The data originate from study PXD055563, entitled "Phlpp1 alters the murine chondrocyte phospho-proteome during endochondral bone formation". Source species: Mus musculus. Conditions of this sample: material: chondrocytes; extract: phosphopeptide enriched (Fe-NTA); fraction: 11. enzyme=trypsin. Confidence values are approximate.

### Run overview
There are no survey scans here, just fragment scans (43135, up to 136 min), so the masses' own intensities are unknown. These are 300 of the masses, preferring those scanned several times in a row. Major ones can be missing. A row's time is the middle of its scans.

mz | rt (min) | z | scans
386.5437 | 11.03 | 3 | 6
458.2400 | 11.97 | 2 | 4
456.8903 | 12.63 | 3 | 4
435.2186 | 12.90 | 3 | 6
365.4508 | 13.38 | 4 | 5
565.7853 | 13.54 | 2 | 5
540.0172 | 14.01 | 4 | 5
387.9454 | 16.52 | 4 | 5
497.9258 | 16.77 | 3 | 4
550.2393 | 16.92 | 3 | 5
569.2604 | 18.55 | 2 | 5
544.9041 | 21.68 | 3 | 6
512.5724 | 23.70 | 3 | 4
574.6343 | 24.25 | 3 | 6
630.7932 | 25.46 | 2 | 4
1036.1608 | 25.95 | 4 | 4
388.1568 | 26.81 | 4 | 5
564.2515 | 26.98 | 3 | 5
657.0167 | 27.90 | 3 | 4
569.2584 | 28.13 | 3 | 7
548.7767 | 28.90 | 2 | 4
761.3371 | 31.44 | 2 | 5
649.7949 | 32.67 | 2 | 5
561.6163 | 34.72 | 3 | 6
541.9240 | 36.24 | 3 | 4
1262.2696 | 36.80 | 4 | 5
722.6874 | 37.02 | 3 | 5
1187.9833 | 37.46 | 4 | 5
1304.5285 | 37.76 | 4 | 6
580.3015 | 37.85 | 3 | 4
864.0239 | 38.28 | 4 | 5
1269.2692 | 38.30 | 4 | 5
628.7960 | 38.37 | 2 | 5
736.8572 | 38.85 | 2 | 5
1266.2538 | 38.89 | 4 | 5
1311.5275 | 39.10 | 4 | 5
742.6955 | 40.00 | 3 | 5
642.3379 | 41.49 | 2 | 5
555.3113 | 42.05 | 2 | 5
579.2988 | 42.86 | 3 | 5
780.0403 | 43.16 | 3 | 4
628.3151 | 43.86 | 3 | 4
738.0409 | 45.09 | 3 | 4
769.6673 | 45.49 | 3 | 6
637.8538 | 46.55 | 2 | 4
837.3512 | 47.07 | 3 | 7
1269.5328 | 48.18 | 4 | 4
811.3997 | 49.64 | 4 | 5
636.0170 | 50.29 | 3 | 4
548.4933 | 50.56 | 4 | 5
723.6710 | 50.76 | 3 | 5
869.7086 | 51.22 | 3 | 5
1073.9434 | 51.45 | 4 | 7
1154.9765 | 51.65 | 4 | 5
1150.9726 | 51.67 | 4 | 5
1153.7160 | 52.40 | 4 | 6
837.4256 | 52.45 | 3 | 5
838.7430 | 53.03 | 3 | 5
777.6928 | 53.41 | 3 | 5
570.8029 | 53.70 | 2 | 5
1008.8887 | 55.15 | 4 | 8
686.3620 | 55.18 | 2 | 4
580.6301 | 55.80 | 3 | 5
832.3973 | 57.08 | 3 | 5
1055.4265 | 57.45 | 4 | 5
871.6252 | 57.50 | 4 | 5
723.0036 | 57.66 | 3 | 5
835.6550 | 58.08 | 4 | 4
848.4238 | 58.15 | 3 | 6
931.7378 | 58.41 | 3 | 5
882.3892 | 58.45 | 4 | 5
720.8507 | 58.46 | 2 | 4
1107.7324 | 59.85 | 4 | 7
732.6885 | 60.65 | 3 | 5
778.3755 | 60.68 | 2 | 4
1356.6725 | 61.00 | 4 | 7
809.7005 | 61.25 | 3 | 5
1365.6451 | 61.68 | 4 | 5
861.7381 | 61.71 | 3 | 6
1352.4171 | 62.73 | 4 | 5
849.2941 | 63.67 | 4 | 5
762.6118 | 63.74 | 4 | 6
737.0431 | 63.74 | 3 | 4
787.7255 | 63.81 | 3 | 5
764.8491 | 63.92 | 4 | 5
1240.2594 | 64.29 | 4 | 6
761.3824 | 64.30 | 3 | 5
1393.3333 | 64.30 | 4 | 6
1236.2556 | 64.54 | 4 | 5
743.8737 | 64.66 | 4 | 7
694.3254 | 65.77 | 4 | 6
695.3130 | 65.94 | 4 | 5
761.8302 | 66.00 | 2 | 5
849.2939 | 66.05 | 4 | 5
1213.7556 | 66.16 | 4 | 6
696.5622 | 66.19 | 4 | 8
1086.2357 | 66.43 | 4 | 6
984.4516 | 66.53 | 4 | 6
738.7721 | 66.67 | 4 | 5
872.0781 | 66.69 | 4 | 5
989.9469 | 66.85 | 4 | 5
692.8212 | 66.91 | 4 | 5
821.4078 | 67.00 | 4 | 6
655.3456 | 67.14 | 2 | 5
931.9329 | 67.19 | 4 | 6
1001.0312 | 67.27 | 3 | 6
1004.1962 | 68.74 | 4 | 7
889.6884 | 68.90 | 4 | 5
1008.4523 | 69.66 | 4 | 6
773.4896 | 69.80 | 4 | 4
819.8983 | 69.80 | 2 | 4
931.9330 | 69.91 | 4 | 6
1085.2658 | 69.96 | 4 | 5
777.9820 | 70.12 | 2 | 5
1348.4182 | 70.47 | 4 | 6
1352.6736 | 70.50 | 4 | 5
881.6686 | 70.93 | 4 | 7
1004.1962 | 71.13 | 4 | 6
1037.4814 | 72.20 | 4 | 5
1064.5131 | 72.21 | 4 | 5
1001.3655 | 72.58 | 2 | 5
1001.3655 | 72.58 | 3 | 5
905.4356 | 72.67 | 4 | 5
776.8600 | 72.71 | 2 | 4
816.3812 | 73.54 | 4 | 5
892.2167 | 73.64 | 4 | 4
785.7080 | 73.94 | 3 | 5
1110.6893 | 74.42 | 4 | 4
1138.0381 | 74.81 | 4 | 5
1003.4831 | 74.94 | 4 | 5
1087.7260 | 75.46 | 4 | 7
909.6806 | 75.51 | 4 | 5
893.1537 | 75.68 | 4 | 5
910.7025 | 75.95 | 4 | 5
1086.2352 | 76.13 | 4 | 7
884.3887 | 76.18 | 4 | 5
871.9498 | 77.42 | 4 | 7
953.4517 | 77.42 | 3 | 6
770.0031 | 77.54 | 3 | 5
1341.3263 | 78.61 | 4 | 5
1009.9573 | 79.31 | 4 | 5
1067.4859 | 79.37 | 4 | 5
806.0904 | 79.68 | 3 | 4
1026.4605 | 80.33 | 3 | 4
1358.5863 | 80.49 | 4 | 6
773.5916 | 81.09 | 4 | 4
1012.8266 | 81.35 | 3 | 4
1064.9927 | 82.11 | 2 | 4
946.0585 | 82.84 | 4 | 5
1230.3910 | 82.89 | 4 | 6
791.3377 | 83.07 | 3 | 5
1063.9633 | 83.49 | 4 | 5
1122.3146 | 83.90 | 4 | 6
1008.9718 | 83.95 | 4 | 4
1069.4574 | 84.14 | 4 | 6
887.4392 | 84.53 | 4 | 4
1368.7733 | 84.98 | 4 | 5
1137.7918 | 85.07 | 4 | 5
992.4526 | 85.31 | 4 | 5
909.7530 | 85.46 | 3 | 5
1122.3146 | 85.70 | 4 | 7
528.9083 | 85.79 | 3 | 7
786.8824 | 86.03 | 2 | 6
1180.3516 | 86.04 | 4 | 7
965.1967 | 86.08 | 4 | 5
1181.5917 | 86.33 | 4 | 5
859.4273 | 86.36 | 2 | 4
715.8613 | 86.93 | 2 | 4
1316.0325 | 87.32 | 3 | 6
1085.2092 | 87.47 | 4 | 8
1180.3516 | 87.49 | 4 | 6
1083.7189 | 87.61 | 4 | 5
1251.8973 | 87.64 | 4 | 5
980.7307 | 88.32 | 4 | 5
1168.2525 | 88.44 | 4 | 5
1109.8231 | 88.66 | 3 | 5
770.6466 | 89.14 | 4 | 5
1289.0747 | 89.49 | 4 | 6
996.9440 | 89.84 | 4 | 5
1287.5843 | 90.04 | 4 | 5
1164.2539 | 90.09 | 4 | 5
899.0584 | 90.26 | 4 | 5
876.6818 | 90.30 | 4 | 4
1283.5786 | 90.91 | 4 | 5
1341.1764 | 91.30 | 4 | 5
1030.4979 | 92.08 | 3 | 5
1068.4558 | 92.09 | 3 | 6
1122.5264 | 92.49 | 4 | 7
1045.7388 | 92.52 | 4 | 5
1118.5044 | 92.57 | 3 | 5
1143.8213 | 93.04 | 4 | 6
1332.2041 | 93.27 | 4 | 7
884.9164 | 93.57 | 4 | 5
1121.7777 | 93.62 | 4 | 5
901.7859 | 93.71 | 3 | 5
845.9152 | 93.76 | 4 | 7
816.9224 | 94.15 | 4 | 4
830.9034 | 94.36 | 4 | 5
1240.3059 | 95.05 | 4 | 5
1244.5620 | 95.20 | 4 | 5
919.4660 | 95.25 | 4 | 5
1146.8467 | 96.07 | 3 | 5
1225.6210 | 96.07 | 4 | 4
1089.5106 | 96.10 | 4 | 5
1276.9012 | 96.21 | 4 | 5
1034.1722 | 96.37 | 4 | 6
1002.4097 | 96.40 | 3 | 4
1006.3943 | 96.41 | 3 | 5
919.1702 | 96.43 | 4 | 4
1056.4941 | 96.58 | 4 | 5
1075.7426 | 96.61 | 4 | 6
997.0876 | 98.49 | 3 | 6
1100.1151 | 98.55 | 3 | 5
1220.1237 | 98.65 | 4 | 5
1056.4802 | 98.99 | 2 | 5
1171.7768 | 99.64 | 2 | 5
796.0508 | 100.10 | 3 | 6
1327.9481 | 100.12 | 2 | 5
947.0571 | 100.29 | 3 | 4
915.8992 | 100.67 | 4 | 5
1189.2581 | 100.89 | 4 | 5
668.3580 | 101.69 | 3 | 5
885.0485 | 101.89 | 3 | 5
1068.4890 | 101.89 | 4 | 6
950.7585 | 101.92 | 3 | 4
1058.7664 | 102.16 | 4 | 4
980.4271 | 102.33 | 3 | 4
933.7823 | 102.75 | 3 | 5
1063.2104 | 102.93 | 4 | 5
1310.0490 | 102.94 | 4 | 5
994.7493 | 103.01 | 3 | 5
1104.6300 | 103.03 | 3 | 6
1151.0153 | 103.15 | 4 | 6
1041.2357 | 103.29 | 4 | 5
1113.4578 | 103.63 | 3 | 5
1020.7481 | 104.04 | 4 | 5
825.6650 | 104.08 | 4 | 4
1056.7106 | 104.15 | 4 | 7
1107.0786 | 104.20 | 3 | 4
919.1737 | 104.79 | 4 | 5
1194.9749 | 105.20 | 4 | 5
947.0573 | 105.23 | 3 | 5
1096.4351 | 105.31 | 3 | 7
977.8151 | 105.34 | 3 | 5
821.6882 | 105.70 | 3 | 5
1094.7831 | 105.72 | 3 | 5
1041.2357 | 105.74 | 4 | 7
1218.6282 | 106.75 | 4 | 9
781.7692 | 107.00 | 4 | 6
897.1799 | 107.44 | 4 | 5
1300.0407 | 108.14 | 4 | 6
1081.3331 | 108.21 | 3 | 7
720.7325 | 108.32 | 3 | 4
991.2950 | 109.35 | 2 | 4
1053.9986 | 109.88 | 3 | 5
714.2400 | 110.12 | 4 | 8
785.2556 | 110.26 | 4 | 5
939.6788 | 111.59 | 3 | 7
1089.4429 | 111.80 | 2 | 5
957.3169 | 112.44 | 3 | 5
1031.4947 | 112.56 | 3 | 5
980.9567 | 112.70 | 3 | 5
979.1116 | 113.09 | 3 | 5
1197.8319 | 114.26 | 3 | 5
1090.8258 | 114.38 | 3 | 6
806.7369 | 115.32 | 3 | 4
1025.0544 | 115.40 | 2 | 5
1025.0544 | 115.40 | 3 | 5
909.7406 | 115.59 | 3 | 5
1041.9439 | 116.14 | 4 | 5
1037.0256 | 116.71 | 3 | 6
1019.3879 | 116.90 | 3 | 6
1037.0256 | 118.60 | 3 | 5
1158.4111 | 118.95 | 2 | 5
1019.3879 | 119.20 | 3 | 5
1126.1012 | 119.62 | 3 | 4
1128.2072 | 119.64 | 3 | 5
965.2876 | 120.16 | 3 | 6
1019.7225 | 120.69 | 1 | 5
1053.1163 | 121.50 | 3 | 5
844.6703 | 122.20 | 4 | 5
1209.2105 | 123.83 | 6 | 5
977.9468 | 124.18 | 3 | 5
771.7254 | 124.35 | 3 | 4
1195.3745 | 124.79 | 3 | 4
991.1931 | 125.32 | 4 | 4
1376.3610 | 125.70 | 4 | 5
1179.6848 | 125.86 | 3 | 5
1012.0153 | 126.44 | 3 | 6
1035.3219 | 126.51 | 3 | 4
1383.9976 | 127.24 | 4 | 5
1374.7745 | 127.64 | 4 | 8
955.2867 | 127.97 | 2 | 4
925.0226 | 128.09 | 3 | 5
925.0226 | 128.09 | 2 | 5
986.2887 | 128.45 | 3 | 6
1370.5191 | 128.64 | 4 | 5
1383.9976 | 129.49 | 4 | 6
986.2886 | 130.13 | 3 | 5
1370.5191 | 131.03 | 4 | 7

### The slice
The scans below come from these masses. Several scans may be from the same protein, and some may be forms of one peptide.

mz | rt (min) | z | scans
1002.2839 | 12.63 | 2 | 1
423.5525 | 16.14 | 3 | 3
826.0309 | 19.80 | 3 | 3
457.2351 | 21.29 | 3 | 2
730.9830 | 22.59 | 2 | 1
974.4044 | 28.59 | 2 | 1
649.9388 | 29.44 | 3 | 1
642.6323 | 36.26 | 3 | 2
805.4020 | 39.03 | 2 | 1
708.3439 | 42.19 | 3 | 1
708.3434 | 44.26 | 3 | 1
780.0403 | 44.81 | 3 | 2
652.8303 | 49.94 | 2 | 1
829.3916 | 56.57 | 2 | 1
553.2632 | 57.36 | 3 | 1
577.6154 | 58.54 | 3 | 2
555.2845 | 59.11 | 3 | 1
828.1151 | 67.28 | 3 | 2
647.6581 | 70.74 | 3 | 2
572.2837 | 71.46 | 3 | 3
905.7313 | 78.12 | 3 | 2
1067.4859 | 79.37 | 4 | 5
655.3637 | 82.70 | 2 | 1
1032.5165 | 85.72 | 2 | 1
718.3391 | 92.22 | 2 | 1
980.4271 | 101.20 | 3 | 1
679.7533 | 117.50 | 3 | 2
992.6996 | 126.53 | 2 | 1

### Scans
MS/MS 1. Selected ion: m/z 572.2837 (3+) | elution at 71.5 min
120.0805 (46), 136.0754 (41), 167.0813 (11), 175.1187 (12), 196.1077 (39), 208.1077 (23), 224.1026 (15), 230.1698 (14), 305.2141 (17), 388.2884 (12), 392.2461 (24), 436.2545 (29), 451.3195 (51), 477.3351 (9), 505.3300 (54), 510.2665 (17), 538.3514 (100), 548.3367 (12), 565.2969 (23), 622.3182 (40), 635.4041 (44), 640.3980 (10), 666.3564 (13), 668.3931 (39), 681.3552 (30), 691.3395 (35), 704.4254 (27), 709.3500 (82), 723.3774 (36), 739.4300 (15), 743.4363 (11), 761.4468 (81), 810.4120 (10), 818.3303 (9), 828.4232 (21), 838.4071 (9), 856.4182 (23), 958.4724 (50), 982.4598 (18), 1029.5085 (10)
Leading candidate: [TMTpro]-MEGSFGS[Phospho]PSK[TMTpro]
Assignment confidence: firm, 99%
Source protein: Activating transcription factor 7-interacting protein 1 (Atf7ip, Q7TT18)
Fragment matches: 538.35 y2, 709.35 b4, 761.45 y5-H3PO4, 451.32 y1, 120.08 imm F, 635.40 y3, 622.32 b3, 691.34 b4-H2O, 681.36 a4, 436.25 b1, 704.43 y4-H3PO4, 856.42 b5, 565.30 b2, 828.42 a5, 982.46 b7-H3PO4, 305.21 cleaved tag, 838.41 b5-H2O

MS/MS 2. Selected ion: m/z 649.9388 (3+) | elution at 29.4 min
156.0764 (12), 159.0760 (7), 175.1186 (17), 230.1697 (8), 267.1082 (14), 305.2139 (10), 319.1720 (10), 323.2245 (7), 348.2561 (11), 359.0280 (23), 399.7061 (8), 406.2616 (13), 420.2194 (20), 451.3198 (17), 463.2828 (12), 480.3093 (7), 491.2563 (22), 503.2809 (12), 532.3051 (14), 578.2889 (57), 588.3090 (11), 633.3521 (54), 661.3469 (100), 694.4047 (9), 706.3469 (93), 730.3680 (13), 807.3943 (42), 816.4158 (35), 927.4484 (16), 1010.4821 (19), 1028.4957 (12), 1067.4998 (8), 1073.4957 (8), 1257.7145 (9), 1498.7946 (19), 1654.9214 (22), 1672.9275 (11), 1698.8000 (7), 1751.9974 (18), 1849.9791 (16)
Leading candidate: [TMTpro]-TGS[Phospho]ESS[Phospho]QTGASATSGR
Assignment confidence: tentative, 50%
Also possible: [TMTpro]-TGS[Phospho]ES[Phospho]SQTGASATSGR (tentative, 40%); [TMTpro]-TGSES[Phospho]S[Phospho]QTGASATSGR (speculative, 5%)
The peaks do not settle the modification site.
Source protein: Eukaryotic translation initiation factor 4B (Eif4b, Q8BGD9)
Fragment matches for the leading candidate: 661.35 b4-H3PO4, 706.35 y8, 578.29 y6, 807.39 y9, 491.26 y5, 420.22 y4, 175.12 y1, 532.31 b3-H3PO4, 406.26 b1, 463.28 b2, 319.17 y3, 305.21 cleaved tag, 159.08 int TG

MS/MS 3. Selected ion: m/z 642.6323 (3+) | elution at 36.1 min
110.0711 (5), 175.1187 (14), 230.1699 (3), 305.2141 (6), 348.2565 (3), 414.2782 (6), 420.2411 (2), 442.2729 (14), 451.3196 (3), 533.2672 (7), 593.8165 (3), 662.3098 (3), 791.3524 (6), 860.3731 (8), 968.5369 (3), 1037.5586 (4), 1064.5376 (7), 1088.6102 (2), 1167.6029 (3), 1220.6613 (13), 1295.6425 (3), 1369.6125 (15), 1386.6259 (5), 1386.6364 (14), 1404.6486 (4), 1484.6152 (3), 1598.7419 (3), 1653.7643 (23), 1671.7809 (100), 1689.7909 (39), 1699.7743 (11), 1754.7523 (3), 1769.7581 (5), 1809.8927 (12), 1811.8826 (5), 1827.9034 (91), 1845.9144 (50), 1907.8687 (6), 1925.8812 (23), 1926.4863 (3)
Leading candidate: [TMTpro]-HPSWRS[Phospho]EETQER
Assignment confidence: firm, 98%
Source protein: Eukaryotic translation initiation factor 4B (Eif4b, Q8BGD9)
Fragment matches: 1925.88 prec, 442.27 b1, 175.12 y1, 1386.64 y11-H3PO4, 860.37 y7-H3PO4, 533.27 y4, 414.28 a1, 791.35 y6, 305.21 cleaved tag, 110.07 imm H, 1037.56 b6-H3PO4, 968.54 b5, 662.31 y5, 1484.62 y11, 1295.64 b8-H3PO4

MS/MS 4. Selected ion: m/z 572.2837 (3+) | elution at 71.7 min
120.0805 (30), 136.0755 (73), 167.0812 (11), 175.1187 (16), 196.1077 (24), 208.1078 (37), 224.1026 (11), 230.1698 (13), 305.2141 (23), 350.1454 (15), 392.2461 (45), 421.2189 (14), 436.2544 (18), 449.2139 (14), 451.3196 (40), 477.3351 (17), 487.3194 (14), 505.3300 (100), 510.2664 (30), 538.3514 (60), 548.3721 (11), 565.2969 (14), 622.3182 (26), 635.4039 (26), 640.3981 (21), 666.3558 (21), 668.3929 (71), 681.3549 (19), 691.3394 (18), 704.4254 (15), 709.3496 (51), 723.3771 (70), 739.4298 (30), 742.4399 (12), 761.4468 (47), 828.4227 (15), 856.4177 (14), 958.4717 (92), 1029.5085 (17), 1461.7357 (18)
Same precursor as scan 1 and at about the same time. Recurring here: that scan's b1, b2, b3, b4, b5, y1, y2 and y3.
Leading candidate: [TMTpro]-MEGSFGS[Phospho]PSK[TMTpro]
Assignment confidence: firm, 99%
Source protein: Activating transcription factor 7-interacting protein 1 (Atf7ip, Q7TT18)
Fragment matches: 538.35 y2, 709.35 b4, 761.45 y5-H3PO4, 451.32 y1, 120.08 imm F, 635.40 y3, 622.32 b3, 305.21 cleaved tag, 681.35 a4, 691.34 b4-H2O, 436.25 b1, 704.43 y4-H3PO4, 828.42 a5, 565.30 b2, 856.42 b5

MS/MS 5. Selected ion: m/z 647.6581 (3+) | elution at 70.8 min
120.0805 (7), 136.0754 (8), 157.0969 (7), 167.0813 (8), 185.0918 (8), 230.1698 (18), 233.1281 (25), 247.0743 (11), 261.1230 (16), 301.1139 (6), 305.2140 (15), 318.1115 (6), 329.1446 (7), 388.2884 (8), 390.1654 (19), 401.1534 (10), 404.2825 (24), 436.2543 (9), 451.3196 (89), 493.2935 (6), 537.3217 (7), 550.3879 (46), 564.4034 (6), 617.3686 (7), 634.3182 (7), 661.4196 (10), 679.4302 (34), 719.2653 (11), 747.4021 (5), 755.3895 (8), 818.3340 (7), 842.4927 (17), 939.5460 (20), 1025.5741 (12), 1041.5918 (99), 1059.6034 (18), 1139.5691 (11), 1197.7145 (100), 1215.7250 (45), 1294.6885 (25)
Leading candidate: MDATANDVPSPYEVK[TMTpro]
Assignment confidence: firm, 99%
Source protein: Protein disulfide-isomerase A3 (Pdia3, P27773)
Fragment matches: 451.32 y1, 550.39 y2, 679.43 y3, 939.55 y5, 390.17 int PYE, 842.49 y4, 305.21 cleaved tag, 719.27 b7, 247.07 b2, 661.42 y3-H2O, 136.08 imm Y, 329.14 int NDV, 818.33 b8, 301.11 int AND, 318.11 b3

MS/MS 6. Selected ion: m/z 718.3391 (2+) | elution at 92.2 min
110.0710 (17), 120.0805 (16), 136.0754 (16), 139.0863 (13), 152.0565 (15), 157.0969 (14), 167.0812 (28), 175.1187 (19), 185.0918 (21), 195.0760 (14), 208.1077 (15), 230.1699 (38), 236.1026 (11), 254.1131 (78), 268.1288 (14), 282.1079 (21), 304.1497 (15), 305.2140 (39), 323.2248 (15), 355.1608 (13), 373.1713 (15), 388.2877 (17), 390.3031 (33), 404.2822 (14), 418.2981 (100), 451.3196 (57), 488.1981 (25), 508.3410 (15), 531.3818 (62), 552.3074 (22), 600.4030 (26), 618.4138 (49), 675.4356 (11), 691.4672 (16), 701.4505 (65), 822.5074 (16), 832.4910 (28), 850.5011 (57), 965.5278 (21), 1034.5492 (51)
Leading candidate: [TMTpro]-ILSTMDS[Phospho]PST
Assignment confidence: firm, 98%
Source protein: Acetyl-CoA carboxylase 1 (Acaca, Q5SWU9)
Fragment matches: 418.30 b1, 701.45 b4-H2O, 531.38 b2, 850.50 b5, 1034.55 b7-H3PO4, 618.41 b3, 305.21 cleaved tag, 390.30 a1, 167.08 int PS-H2O, 832.49 b5-H2O, 600.40 b3-H2O, 488.20 y5-H3PO4, 185.09 int PS, 965.53 b6, 822.51 a5, 304.15 y3, 373.17 y4-H3PO4, 157.10 int PS-CO

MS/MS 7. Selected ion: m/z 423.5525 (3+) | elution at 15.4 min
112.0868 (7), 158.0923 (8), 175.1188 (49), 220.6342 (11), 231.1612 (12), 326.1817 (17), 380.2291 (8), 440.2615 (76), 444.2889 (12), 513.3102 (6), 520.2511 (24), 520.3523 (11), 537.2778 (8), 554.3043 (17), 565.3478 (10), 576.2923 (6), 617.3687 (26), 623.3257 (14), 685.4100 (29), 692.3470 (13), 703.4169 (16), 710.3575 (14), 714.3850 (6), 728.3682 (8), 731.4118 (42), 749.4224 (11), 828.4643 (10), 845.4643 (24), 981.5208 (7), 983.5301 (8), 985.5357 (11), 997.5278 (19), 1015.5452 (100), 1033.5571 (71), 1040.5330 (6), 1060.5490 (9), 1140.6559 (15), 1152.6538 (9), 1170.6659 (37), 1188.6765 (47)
Leading candidate: [TMTpro]-RSS[Phospho]NPPAR
Assignment confidence: good, 85%
Also possible: [TMTpro]-RS[Phospho]SNPPAR (speculative, 15%)
The peaks do not settle the modification site.
Source protein: Eukaryotic translation initiation factor 4B (Eif4b, Q8BGD9)
Fragment matches for the leading candidate: 440.26 y4, 175.12 y1, 731.41 b4-H3PO4, 617.37 b3-H3PO4, 554.30 y5, 326.18 y3-NH3, 623.33 y6-H3PO4, 710.36 y7-H3PO4, 231.16 b1++, 220.63 y4++, 520.35 a2, 828.46 b5-H3PO4, 537.28 y5-NH3, 158.09 y1-NH3, 112.09 imm R-NH3

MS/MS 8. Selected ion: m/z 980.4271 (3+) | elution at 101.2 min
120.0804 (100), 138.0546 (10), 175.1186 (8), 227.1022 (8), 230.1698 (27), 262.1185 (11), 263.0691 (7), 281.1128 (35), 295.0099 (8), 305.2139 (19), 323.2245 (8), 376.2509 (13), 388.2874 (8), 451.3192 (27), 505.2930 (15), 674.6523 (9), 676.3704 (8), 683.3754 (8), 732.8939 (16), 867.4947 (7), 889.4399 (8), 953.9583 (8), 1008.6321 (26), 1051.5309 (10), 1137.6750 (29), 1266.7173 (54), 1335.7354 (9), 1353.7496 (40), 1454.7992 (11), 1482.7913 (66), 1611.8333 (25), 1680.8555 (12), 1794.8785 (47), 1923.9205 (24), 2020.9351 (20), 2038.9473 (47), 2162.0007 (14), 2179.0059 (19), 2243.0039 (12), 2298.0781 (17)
Leading candidate: [TMTpro]-AEAK[TMTpro]EESEES[Phospho]DEDM[Oxidation]GFGLFD
Assignment confidence: firm, 98%
Source protein: Large ribosomal subunit protein uL10 (Rplp0, P14869)
Fragment matches: 120.08 imm F, 1482.79 b8, 1266.72 b6, 1353.75 b7, 281.11 y2, 1137.68 b5, 1008.63 b4, 1611.83 b9, 305.21 cleaved tag, 732.89 b8-H2O++, 505.29 b2, 376.25 b1, 1680.86 b10-H3PO4, 262.12 int GFG, 1454.80 a8, 1335.74 b7-H2O, 263.07 int DM[Oxidation]

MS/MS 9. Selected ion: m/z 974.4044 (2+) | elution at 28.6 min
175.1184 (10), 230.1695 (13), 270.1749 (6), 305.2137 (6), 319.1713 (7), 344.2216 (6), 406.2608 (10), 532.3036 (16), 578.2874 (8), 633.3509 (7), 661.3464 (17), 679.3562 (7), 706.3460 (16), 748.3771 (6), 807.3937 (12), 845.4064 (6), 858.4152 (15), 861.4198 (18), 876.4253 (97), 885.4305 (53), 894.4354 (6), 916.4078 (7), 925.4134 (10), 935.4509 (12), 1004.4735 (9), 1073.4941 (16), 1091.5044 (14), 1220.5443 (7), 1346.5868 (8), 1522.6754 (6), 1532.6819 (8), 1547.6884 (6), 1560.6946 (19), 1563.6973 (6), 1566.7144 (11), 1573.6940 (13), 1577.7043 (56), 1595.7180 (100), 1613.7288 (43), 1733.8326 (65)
Leading candidate: [TMTpro]-TGS[Phospho]ESS[Phospho]QTGASATSGR
Assignment confidence: good, 95%
Source protein: Eukaryotic translation initiation factor 4B (Eif4b, Q8BGD9)
Fragment matches: 661.35 b4-H3PO4, 532.30 b3-H3PO4, 706.35 y8, 1091.50 y12-H3PO4, 807.39 y9, 935.45 y10, 175.12 y1, 406.26 b1, 925.41 prec-H3PO4++, 1004.47 y11-H3PO4, 578.29 y6, 319.17 y3, 1220.54 y13-H3PO4, 305.21 cleaved tag, 748.38 b5-H3PO4

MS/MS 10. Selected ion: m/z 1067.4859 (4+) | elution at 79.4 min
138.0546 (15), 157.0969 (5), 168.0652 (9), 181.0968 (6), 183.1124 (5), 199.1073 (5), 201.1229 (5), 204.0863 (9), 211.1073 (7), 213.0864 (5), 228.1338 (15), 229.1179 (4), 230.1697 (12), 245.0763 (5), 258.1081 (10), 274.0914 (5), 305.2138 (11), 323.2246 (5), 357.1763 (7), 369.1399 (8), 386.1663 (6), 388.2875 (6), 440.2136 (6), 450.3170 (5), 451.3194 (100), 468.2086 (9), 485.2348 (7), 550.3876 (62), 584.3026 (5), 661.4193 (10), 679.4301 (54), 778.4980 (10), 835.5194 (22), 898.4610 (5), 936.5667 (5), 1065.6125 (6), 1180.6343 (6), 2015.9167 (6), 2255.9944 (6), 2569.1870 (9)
Leading candidate: no confident match

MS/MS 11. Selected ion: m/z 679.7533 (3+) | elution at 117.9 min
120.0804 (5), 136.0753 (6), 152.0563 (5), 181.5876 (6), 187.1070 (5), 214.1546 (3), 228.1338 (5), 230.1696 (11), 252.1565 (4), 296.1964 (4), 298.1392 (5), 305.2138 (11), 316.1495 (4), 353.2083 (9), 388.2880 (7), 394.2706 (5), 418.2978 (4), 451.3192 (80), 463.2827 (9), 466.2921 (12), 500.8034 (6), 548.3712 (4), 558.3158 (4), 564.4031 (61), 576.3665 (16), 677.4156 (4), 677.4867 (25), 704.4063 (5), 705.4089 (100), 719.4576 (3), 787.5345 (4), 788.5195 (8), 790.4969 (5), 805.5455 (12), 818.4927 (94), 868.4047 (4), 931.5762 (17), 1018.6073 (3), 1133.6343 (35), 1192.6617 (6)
Leading candidate: [TMTpro]-GTIEILSDVQLIK[TMTpro]
Assignment confidence: firm, 99%
Source protein: Large ribosomal subunit protein uL10 (Rplp0, P14869)
Fragment matches: 705.41 b4, 818.49 b5, 451.32 y1, 564.40 y2, 1133.63 b8, 677.49 y3, 931.58 b6, 576.37 b3, 805.55 y4, 305.21 cleaved tag, 463.28 b2, 788.52 y4-NH3, 298.14 int LSD-H2O, 228.13 int VQ, 790.50 a5, 548.37 a3, 316.15 int LSD, 677.42 a4, 787.53 y4-H2O, 1018.61 b7

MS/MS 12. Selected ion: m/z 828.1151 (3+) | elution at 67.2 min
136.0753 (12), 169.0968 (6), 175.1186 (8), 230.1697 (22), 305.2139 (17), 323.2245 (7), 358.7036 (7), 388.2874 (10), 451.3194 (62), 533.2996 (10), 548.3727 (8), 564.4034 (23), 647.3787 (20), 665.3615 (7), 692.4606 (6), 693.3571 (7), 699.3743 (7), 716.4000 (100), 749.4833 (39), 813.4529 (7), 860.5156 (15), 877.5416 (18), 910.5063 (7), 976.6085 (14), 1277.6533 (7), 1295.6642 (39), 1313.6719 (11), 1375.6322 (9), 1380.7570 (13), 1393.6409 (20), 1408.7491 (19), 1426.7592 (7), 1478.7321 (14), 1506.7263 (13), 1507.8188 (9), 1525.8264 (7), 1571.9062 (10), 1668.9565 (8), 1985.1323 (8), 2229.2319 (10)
Leading candidate: [TMTpro]-ARDS[Phospho]PPPSSNIVQGQIK[TMTpro]
Assignment confidence: firm, 99%
Source protein: WD repeat-containing protein 7 (Wdr7, Q920I9)
Fragment matches: 716.40 b4-H3PO4, 451.32 y1, 749.48 y4, 1295.66 b10-H3PO4, 564.40 y2, 647.38 b3, 1393.64 b10, 1408.75 b11-H3PO4, 877.54 y5, 305.21 cleaved tag, 860.52 y5-NH3, 976.61 y6, 1478.73 a11, 1506.73 b11, 1571.91 y12, 1507.82 b12-H3PO4, 1375.63 b10-H2O, 1668.96 y13, 813.45 b5-H3PO4, 358.70 b4-H3PO4++, 910.51 b6-H3PO4, 692.46 y3

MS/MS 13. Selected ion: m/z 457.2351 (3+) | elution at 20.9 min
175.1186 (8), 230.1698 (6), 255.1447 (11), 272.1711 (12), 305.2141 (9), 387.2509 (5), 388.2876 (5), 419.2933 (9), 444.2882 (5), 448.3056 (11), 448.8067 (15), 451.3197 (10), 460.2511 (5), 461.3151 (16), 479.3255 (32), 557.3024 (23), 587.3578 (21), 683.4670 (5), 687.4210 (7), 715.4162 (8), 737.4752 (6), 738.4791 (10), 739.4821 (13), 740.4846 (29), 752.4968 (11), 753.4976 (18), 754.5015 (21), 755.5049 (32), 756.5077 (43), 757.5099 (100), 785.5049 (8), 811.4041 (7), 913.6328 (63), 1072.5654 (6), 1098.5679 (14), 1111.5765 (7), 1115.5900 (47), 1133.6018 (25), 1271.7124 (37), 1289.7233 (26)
Leading candidate: [TMTpro]-RGS[Phospho]QPSTPR
Assignment confidence: good, 90%
Source protein: RNA-binding E3 ubiquitin-protein ligase MEX3C (Mex3c, Q05A36)
Fragment matches: 557.30 y5, 587.36 b3-H3PO4, 461.32 b1, 272.17 y2, 255.14 y2-NH3, 305.21 cleaved tag, 715.42 b4-H3PO4, 175.12 y1, 811.40 y8-H3PO4, 460.25 y4

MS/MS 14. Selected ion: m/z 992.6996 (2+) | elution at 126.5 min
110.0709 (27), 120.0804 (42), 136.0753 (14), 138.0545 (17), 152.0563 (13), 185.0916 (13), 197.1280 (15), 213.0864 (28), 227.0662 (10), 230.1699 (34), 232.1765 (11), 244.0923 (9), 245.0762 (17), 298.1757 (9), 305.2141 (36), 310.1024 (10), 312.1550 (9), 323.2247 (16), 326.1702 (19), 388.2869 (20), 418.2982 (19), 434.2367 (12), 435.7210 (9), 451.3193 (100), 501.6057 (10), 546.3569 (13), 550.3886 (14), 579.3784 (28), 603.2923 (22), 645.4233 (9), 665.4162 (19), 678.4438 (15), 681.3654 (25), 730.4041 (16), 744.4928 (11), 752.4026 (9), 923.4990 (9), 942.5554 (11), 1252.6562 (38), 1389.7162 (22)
Leading candidate: not identified

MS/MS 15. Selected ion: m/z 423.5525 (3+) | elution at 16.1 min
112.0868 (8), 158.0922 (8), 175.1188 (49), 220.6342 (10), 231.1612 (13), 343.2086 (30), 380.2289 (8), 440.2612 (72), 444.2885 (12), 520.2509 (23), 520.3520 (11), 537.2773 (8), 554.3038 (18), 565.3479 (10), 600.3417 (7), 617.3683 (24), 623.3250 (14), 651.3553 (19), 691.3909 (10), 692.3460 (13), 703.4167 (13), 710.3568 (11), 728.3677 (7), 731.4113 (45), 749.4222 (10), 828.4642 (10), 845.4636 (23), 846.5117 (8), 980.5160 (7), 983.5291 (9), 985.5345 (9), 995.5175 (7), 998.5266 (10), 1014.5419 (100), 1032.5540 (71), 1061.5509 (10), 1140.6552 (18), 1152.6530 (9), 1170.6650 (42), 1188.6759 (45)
The same precursor as scan 7. The peaks in common include that scan's b1++, y1, y4, y4++ and y5.
Leading candidate: [TMTpro]-RSS[Phospho]NPPAR
Assignment confidence: good, 85%
Also possible: [TMTpro]-RS[Phospho]SNPPAR (speculative, 15%)
The peaks do not settle the modification site.
Source protein: Eukaryotic translation initiation factor 4B (Eif4b, Q8BGD9)
Fragment matches for the leading candidate: 440.26 y4, 175.12 y1, 731.41 b4-H3PO4, 343.21 y3, 617.37 b3-H3PO4, 554.30 y5, 623.33 y6-H3PO4, 231.16 b1++, 710.36 y7-H3PO4, 520.35 a2, 220.63 y4++, 828.46 b5-H3PO4, 112.09 imm R-NH3, 537.28 y5-NH3, 158.09 y1-NH3

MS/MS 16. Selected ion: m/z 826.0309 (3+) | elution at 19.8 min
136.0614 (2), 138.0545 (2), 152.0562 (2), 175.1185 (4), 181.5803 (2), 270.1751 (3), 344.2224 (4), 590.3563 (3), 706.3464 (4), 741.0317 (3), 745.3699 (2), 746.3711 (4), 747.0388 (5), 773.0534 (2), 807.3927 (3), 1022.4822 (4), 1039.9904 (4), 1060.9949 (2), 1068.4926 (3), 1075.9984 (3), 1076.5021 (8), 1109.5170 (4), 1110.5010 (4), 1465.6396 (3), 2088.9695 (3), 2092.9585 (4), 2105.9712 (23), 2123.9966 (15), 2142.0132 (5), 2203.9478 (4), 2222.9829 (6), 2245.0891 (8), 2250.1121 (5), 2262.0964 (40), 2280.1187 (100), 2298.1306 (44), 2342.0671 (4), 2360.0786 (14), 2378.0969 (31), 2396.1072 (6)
Leading candidate: [TMTpro]-ERS[Phospho]RTGS[Phospho]ESSQTGASATSGR
Assignment confidence: tentative, 50%
Also possible: [TMTpro]-ERS[Phospho]RT[Phospho]GSESSQTGASATSGR (speculative, 25%); [TMTpro]-ERSRT[Phospho]GS[Phospho]ESSQTGASATSGR (speculative, 5%); [TMTpro]-ERS[Phospho]RTGSES[Phospho]SQTGASATSGR (speculative, 5%)
The peaks do not settle the modification site.
Source protein: Eukaryotic translation initiation factor 4B (Eif4b, Q8BGD9)
Fragment matches for the leading candidate: 1022.48 y11, 175.12 y1, 706.35 y8, 1109.52 y12, 807.39 y9, 1465.64 y16-H3PO4, 590.36 b2

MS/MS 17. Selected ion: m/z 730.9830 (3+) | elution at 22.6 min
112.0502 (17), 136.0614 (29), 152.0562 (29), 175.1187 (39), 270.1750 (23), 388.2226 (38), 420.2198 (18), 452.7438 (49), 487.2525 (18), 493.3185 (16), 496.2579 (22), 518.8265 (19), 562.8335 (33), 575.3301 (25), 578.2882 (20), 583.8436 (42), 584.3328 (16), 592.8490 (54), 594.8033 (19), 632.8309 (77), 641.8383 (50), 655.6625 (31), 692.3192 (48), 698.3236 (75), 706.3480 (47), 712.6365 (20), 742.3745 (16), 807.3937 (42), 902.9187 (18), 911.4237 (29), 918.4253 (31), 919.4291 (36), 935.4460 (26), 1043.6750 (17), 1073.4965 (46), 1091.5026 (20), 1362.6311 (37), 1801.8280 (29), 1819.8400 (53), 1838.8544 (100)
Against scan 9, the neutral mass is about 243.13 Da heavier. The peaks in common include that scan's y1, y6, y8, y9 and y10.
Leading candidate: [TMTpro]-SRTGS[Phospho]ESS[Phospho]QTGASATSGR
Assignment confidence: fair, 65%
Also possible: [TMTpro]-S[Phospho]RTGSESS[Phospho]QTGASATSGR (speculative, 25%); [TMTpro]-SRT[Phospho]GSESS[Phospho]QTGASATSGR (speculative, 5%)
The peaks do not settle the modification site.
Source protein: Eukaryotic translation initiation factor 4B (Eif4b, Q8BGD9)
Fragment matches for the leading candidate: 698.32 prec-H3PO4+++, 452.74 b6-H3PO4++, 706.35 y8, 807.39 y9, 175.12 y1, 388.22 b5-H3PO4++, 919.43 y10-NH3 iso1, 918.43 y10-NH3, 935.45 y10, 496.26 b7-H3PO4++, 578.29 y6, 1091.50 y12-H3PO4, 420.22 y4

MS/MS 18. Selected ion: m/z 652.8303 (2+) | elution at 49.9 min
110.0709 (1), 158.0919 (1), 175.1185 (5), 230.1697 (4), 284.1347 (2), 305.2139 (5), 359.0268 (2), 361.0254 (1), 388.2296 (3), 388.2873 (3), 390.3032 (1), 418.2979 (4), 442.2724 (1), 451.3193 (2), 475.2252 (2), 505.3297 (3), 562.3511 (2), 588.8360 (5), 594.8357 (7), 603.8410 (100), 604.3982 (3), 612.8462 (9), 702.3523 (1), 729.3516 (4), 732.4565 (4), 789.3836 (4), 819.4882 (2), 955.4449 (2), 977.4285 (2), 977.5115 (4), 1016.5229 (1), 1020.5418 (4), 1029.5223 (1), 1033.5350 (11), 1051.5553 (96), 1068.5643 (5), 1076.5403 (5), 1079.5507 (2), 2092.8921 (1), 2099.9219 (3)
Leading candidate: [TMTpro]-LSVQSS[Phospho]GSR
Assignment confidence: tentative, 50%
Also possible: [TMTpro]-LSVQSSGS[Phospho]R (tentative, 45%)
The peaks do not settle the modification site.
Source protein: Exocyst complex component 1 (Exoc1, Q5PPR2)
Fragment matches for the leading candidate: 603.84 prec-H3PO4++, 305.21 cleaved tag, 175.12 y1, 789.38 y8-H3PO4, 418.30 b1, 732.46 b4, 604.40 b3, 505.33 b2, 819.49 b5, 475.23 y5-H3PO4, 390.30 a1, 702.35 y7-H3PO4, 158.09 y1-NH3

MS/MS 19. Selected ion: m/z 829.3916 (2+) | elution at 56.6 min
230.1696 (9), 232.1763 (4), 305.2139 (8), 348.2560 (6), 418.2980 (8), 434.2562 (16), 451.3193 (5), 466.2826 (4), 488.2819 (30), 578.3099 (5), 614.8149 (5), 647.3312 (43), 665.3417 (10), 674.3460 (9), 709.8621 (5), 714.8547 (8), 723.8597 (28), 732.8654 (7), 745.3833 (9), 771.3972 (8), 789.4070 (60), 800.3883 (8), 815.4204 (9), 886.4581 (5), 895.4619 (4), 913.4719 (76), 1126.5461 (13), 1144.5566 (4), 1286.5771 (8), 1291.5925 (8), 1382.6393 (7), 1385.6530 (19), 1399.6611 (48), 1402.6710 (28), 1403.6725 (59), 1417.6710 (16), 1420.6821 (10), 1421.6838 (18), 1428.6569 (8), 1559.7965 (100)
Leading candidate: [TMTpro]-ESGS[Phospho]PAAADRAEL
Assignment confidence: firm, 99%
Source protein: Methionine-R-sulfoxide reductase B3, mitochondrial (Msrb3, Q8BU85)
Fragment matches: 913.47 y9, 647.33 b4-H3PO4, 488.28 y4, 434.26 b1, 1126.55 y12-H3PO4, 674.35 y6, 745.38 y7, 815.42 b6-H3PO4, 305.21 cleaved tag, 714.85 b12-H3PO4++, 614.81 b10-H3PO4++, 886.46 b7-H3PO4, 578.31 b3, 895.46 y9-H2O

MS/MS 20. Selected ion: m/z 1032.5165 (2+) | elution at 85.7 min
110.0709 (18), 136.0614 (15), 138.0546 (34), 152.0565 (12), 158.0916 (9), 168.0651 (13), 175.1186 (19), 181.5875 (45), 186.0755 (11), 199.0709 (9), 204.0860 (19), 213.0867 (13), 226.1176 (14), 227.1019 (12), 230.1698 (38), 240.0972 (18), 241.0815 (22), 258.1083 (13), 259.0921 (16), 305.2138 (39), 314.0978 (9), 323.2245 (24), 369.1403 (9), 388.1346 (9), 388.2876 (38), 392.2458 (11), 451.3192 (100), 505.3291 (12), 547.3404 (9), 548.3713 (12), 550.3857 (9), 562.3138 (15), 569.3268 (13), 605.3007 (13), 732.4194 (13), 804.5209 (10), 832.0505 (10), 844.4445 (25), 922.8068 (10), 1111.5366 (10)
Leading candidate: no confident match

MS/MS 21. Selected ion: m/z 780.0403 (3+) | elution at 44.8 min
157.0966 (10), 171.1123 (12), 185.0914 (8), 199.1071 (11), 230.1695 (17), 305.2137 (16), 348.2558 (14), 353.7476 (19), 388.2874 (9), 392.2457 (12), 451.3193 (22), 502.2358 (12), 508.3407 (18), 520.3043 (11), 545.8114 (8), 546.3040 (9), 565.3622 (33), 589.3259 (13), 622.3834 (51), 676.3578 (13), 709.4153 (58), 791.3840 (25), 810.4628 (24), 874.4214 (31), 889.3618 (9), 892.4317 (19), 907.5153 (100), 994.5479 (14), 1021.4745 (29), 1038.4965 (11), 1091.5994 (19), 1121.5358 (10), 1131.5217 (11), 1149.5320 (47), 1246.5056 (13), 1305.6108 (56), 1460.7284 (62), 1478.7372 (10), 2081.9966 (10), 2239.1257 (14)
Leading candidate: [TMTpro]-SQS[Phospho]SDTEQPSPTSGGGK[TMTpro]
Assignment confidence: fair, 80%
Also possible: [TMTpro]-SQSS[Phospho]DTEQPSPTSGGGK[TMTpro] (speculative, 20%)
The peaks do not settle the modification site.
Source protein: Eukaryotic translation initiation factor 4B (Eif4b, Q8BGD9)
Fragment matches for the leading candidate: 907.52 y7, 709.42 y5, 622.38 y4, 1149.53 b8-H3PO4, 565.36 y3, 1021.47 b7-H3PO4, 791.38 b5-H3PO4, 810.46 y6, 451.32 y1, 1091.60 y9, 892.43 b6-H3PO4, 508.34 y2, 305.21 cleaved tag, 994.55 y8, 676.36 b4-H3PO4, 589.33 b3-H3PO4, 171.11 int PT-CO, 392.25 b1, 520.30 b2, 199.11 int PT, 157.10 int PS-CO, 889.36 b5, 546.30 y9++, 185.09 int PS

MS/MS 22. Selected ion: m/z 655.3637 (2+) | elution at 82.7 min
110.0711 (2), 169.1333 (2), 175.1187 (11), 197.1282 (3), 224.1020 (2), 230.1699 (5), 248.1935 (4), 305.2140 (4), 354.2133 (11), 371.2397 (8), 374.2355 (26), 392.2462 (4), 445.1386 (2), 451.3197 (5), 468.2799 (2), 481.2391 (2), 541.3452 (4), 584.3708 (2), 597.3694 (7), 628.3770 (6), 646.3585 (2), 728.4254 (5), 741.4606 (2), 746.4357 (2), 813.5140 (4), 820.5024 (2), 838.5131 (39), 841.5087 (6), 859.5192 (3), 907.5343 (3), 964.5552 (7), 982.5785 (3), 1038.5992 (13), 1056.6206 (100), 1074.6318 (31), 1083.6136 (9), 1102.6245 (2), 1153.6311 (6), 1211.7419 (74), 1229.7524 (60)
Leading candidate: [TMTpro]-S[Phospho]PLSGIPVR
Assignment confidence: firm, 99%
Source protein: Cytospin-B (Specc1, Q5SXY1)
Fragment matches: 838.51 y8, 354.21 y3-NH3, 175.12 y1, 371.24 y3, 628.38 y6, 841.51 b6-H3PO4, 728.43 b5-H3PO4, 305.21 cleaved tag, 541.35 y5, 820.50 y8-H2O, 584.37 b3-H3PO4, 646.36 prec-H2O++, 468.28 int PLSGI, 741.46 y7

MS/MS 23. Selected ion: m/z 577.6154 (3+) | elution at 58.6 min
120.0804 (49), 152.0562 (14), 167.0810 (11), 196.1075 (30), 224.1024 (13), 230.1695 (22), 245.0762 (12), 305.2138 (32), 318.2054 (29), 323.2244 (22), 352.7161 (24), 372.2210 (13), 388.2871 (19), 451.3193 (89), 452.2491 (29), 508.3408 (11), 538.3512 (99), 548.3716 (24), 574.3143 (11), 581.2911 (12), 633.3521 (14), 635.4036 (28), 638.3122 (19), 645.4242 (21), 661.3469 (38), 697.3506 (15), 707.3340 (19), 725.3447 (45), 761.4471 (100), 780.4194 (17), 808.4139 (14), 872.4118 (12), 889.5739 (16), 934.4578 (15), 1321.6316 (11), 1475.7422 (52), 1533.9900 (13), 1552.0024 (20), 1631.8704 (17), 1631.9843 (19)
Relative to scan 1, the neutral mass is about 16.00 Da heavier. Recurring here: scan 1's y1, y2 and y3. Shifted by that mass: that scan's b1 to 452.25, b2 to 581.29, b3 to 638.31, b4 to 725.34, b5 to 872.41.
Leading candidate: [TMTpro]-M[Oxidation]EGSFGS[Phospho]PSK[TMTpro]
Assignment confidence: firm, 99%
Source protein: Activating transcription factor 7-interacting protein 1 (Atf7ip, Q7TT18)
Fragment matches: 761.45 y5-H3PO4, 538.35 y2, 451.32 y1, 120.08 imm F, 725.34 b4, 661.35 b4-CH4SO, 305.21 cleaved tag, 318.21 y3++, 452.25 b1, 635.40 y3, 352.72 y4-H3PO4++, 638.31 b3, 707.33 b4-H2O, 697.35 a4, 808.41 b5-CH4SO, 872.41 b5, 581.29 b2, 574.31 b3-CH4SO

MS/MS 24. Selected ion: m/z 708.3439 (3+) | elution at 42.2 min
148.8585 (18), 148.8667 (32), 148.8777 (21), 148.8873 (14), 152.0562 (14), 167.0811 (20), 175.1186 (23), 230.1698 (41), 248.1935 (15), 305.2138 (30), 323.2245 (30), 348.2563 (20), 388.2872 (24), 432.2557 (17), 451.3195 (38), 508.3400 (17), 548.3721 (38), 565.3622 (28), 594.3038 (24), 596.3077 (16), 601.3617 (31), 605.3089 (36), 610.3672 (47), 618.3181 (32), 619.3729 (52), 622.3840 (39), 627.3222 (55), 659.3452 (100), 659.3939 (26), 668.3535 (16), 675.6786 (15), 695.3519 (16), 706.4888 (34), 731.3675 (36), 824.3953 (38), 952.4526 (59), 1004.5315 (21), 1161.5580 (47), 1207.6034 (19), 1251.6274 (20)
Leading candidate: [TMTpro]-SSDTEQPS[Phospho]PTSGGGK[TMTpro]
Assignment confidence: tentative, 50%
Also possible: [TMTpro]-SSDTEQPSPTS[Phospho]GGGK[TMTpro] (speculative, 35%); [TMTpro]-SSDTEQPSPT[Phospho]SGGGK[TMTpro] (speculative, 15%)
The peaks do not settle the modification site.
Source protein: Eukaryotic translation initiation factor 4B (Eif4b, Q8BGD9)
Fragment matches for the leading candidate: 952.45 b6, 622.38 y4, 824.40 b5, 451.32 y1, 305.21 cleaved tag, 565.36 y3, 594.30 b3, 508.34 y2, 695.35 b4, 675.68 prec-H3PO4+++

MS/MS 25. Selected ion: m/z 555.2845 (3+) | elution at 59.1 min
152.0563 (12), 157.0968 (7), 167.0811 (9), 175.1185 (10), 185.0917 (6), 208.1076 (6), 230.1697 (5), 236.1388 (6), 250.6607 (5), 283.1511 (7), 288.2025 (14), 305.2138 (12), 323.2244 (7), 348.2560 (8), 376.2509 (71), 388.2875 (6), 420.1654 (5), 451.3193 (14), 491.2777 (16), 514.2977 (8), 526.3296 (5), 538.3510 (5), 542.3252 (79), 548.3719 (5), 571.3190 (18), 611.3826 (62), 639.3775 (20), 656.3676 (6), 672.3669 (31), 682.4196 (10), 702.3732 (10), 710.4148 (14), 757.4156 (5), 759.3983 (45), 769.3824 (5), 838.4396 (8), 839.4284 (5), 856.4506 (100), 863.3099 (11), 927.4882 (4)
Leading candidate: [TMTpro]-APS[Phospho]PAPSTGPELR
Assignment confidence: firm, 99%
Source protein: Radiation-inducible immediate-early gene IEX-1 (Ier3, P46694)
Fragment matches: 856.45 y8, 542.33 b3-H3PO4, 376.25 b1, 759.40 y7, 672.37 y6, 639.38 b4-H3PO4, 571.32 y5, 288.20 y2, 710.41 b5-H3PO4, 305.21 cleaved tag, 175.12 y1, 167.08 int PS-H2O, 348.26 a1, 514.30 y4, 838.44 y8-H2O, 157.10 int PS-CO, 185.09 int PS, 839.43 y8-NH3, 927.49 y9

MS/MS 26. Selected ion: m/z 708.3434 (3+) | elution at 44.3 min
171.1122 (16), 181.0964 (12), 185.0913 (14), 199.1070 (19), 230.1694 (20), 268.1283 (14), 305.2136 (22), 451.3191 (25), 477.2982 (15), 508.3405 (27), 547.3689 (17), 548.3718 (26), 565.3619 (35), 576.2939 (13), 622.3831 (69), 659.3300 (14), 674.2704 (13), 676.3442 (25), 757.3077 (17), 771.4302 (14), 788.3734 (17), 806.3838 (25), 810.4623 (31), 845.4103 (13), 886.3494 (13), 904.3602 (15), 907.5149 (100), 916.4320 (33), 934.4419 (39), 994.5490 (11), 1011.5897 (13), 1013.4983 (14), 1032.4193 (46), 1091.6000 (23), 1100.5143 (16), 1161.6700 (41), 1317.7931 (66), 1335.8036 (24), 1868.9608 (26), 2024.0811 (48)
Leading candidate: [TMTpro]-SS[Phospho]DTEQPSPTSGGGK[TMTpro]
Assignment confidence: tentative, 60%
Also possible: [TMTpro]-S[Phospho]SDTEQPSPTSGGGK[TMTpro] (tentative, 40%)
The peaks do not settle the modification site.
Source protein: Eukaryotic translation initiation factor 4B (Eif4b, Q8BGD9)
Fragment matches for the leading candidate: 907.51 y7, 622.38 y4, 1032.42 b6, 934.44 b6-H3PO4, 565.36 y3, 810.46 y6, 508.34 y2, 806.38 b5-H3PO4, 451.32 y1, 1091.60 y9, 305.21 cleaved tag, 199.11 int PT, 757.31 b4-H2O, 171.11 int PT-CO, 904.36 b5, 185.09 int PS, 886.35 b5-H2O, 576.29 b3-H3PO4, 674.27 b3, 181.10 int PT-H2O, 994.55 y8

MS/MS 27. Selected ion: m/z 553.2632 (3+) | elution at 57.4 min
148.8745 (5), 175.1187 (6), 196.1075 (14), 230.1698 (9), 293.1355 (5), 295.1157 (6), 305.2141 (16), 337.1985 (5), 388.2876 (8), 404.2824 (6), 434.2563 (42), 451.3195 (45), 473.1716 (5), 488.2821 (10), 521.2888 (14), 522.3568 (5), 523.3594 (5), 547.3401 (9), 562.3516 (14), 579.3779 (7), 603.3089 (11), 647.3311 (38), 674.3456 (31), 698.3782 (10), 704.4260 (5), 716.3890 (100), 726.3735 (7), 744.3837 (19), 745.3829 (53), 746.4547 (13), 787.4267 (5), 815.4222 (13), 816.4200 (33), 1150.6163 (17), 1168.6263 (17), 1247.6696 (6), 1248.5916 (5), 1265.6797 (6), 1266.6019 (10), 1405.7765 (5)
Same neutral mass as scan 19, in a different charge state. Shared peaks include scan 19's b1, y4, y6 and y7.
Leading candidate: [TMTpro]-ESGS[Phospho]PAAADRAEL
Assignment confidence: firm, 99%
Source protein: Methionine-R-sulfoxide reductase B3, mitochondrial (Msrb3, Q8BU85)
Fragment matches: 745.38 y7, 434.26 b1, 647.33 b4-H3PO4, 816.42 y8, 674.35 y6, 744.38 b5-H3PO4, 305.21 cleaved tag, 521.29 b2, 815.42 b6-H3PO4, 603.31 y5, 488.28 y4

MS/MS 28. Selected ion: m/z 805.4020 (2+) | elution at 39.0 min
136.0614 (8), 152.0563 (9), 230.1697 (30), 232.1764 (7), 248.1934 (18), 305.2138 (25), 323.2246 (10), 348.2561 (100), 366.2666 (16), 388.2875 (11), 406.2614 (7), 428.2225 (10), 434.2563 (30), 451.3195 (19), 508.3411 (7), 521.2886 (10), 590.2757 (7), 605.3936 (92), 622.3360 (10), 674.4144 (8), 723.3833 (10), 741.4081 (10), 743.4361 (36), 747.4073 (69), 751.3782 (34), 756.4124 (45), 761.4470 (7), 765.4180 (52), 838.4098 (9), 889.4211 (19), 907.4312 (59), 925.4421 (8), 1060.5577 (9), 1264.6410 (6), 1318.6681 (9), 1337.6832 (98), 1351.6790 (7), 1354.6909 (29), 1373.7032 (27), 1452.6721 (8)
Leading candidate: [TMTpro]-ESTESS[Phospho]PGK[TMTpro]
Assignment confidence: firm, 99%
Source protein: ADP-sugar pyrophosphatase (Nudt5, Q9JKX6)
Fragment matches: 605.39 y3, 907.43 b6-H3PO4, 756.41 prec-H3PO4++, 751.38 b4, 434.26 b1, 305.21 cleaved tag, 451.32 y1, 723.38 a4, 521.29 b2, 622.34 b3, 838.41 b5, 674.41 y4-H3PO4, 406.26 a1, 761.45 y5-H3PO4, 508.34 y2

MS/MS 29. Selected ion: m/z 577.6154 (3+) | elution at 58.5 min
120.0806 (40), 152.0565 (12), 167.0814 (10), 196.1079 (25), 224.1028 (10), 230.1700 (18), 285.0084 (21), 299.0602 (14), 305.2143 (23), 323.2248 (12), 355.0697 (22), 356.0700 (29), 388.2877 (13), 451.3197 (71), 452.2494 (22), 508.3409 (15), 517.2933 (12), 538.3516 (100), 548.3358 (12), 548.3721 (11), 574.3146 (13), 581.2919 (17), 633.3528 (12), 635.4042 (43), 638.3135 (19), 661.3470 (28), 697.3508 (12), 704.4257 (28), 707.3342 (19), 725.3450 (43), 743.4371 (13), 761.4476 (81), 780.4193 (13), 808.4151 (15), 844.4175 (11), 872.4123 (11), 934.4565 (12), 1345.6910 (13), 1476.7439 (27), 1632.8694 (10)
The same precursor as scan 23 and at about the same time. The peaks in common include scan 23's b1, b2, b3, b4, b5, y1, y2 and y3.
Leading candidate: [TMTpro]-M[Oxidation]EGSFGS[Phospho]PSK[TMTpro]
Assignment confidence: firm, 99%
Source protein: Activating transcription factor 7-interacting protein 1 (Atf7ip, Q7TT18)
Fragment matches: 538.35 y2, 761.45 y5-H3PO4, 451.32 y1, 725.35 b4, 635.40 y3, 120.08 imm F, 704.43 y4-H3PO4, 661.35 b4-CH4SO, 305.21 cleaved tag, 452.25 b1, 638.31 b3, 707.33 b4-H2O, 581.29 b2, 808.42 b5-CH4SO, 574.31 b3-CH4SO, 517.29 b2-CH4SO, 697.35 a4, 872.41 b5, 844.42 a5

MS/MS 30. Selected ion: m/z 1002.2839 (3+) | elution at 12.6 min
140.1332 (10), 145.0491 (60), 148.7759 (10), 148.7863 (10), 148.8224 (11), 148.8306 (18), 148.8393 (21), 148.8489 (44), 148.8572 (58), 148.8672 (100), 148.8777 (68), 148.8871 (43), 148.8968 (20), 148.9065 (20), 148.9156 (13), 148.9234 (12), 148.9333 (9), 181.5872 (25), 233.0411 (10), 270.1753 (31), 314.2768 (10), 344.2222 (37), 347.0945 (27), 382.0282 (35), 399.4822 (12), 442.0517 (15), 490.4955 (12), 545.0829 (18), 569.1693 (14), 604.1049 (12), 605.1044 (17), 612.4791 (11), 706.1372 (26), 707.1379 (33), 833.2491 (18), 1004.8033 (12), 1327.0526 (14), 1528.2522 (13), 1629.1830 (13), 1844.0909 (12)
Leading candidate: no peptide assigned

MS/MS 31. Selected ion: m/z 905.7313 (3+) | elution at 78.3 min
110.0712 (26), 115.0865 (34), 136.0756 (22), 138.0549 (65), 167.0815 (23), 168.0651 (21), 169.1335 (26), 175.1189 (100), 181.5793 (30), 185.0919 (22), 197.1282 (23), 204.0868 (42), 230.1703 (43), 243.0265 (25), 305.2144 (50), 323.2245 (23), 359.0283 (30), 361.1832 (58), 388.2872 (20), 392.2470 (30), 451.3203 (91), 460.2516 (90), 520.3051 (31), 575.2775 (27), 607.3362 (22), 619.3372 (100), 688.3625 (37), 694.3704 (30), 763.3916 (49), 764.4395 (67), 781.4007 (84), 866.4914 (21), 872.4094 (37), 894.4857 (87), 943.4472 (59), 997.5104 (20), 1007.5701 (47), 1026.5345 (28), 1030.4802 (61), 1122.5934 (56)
Leading candidate: [TMTpro]-SQSSSLLDM[Oxidation]GNM[Oxidation]SAS[Phospho]DLDVADR
Assignment confidence: firm, 98%
Source protein: Exocyst complex component 1 (Exoc1, Q5PPR2)
Fragment matches: 175.12 y1, 460.25 y4, 894.49 b6, 781.40 b5, 1030.48 y10-H3PO4, 943.45 y9-H3PO4, 361.18 y3, 1122.59 b8, 305.21 cleaved tag, 763.39 b5-H2O, 1007.57 b7, 872.41 y8-H3PO4, 688.36 y6, 520.31 b2, 694.37 b4, 392.25 b1, 575.28 y5, 607.34 b3, 866.49 a6

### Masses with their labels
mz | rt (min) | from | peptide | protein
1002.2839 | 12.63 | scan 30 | unlabelled | -
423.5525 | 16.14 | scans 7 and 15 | [TMTpro]-RSS[Phospho]NPPAR (site uncertain) | Eif4b
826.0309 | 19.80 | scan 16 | [TMTpro]-ERS[Phospho]RTGS[Phospho]ESSQTGASATSGR (site uncertain) | Eif4b
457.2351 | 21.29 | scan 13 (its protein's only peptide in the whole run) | [TMTpro]-RGS[Phospho]QPSTPR | Mex3c (rests on one peptide)
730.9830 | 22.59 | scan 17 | [TMTpro]-SRTGS[Phospho]ESS[Phospho]QTGASATSGR (site uncertain) | Eif4b
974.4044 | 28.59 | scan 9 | [TMTpro]-TGS[Phospho]ESS[Phospho]QTGASATSGR | Eif4b
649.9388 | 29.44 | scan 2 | [TMTpro]-TGS[Phospho]ESS[Phospho]QTGASATSGR (site uncertain) | Eif4b
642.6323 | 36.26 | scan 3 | [TMTpro]-HPSWRS[Phospho]EETQER | Eif4b
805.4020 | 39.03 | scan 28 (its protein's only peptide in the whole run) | [TMTpro]-ESTESS[Phospho]PGK[TMTpro] | Nudt5 (rests on one peptide)
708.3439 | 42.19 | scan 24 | [TMTpro]-SSDTEQPS[Phospho]PTSGGGK[TMTpro] (site uncertain) | Eif4b
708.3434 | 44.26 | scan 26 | [TMTpro]-SS[Phospho]DTEQPSPTSGGGK[TMTpro] (site uncertain) | Eif4b
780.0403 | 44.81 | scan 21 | [TMTpro]-SQS[Phospho]SDTEQPSPTSGGGK[TMTpro] (site uncertain) | Eif4b
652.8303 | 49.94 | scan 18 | [TMTpro]-LSVQSS[Phospho]GSR (site uncertain) | Exoc1
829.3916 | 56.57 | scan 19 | [TMTpro]-ESGS[Phospho]PAAADRAEL | Msrb3
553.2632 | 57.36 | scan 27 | [TMTpro]-ESGS[Phospho]PAAADRAEL | Msrb3
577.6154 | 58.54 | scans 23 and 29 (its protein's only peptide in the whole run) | [TMTpro]-M[Oxidation]EGSFGS[Phospho]PSK[TMTpro] | Atf7ip (rests on one peptide)
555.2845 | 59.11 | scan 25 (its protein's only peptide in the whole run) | [TMTpro]-APS[Phospho]PAPSTGPELR | Ier3 (rests on one peptide)
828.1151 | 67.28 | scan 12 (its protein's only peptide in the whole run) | [TMTpro]-ARDS[Phospho]PPPSSNIVQGQIK[TMTpro] | Wdr7 (rests on one peptide)
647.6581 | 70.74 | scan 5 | MDATANDVPSPYEVK[TMTpro] | Pdia3
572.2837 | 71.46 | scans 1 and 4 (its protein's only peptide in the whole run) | [TMTpro]-MEGSFGS[Phospho]PSK[TMTpro] | Atf7ip (rests on one peptide)
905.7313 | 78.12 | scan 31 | [TMTpro]-SQSSSLLDM[Oxidation]GNM[Oxidation]SAS[Phospho]DLDVADR | Exoc1
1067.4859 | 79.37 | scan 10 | unlabelled | -
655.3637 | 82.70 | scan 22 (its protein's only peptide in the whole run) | [TMTpro]-S[Phospho]PLSGIPVR | Specc1 (rests on one peptide)
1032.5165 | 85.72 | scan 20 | unlabelled | -
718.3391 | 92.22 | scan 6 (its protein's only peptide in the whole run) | [TMTpro]-ILSTMDS[Phospho]PST | Acaca (rests on one peptide)
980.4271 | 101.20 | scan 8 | [TMTpro]-AEAK[TMTpro]EESEES[Phospho]DEDM[Oxidation]GFGLFD | Rplp0
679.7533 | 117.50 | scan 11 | [TMTpro]-GTIEILSDVQLIK[TMTpro] | Rplp0
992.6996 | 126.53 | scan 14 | unlabelled | -

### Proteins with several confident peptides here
- Scans 2, 3, 7, 9, 15, 16, 17, 21, 24 and 26: 7 peptides of Eukaryotic translation initiation factor 4B (Eif4b, Q8BGD9). These scans cover residues 404-435 and 487-511 of its 611 residues.
- Scans 8 and 11: 2 peptides of Large ribosomal subunit protein uL10 (Rplp0, P14869). These scans cover residues 150-162 and 298-317 of its 317 residues.
- Scans 18 and 31: 2 peptides of Exocyst complex component 1 (Exoc1, Q5PPR2). These scans cover residues 462-470 and 472-493 of its 879 residues.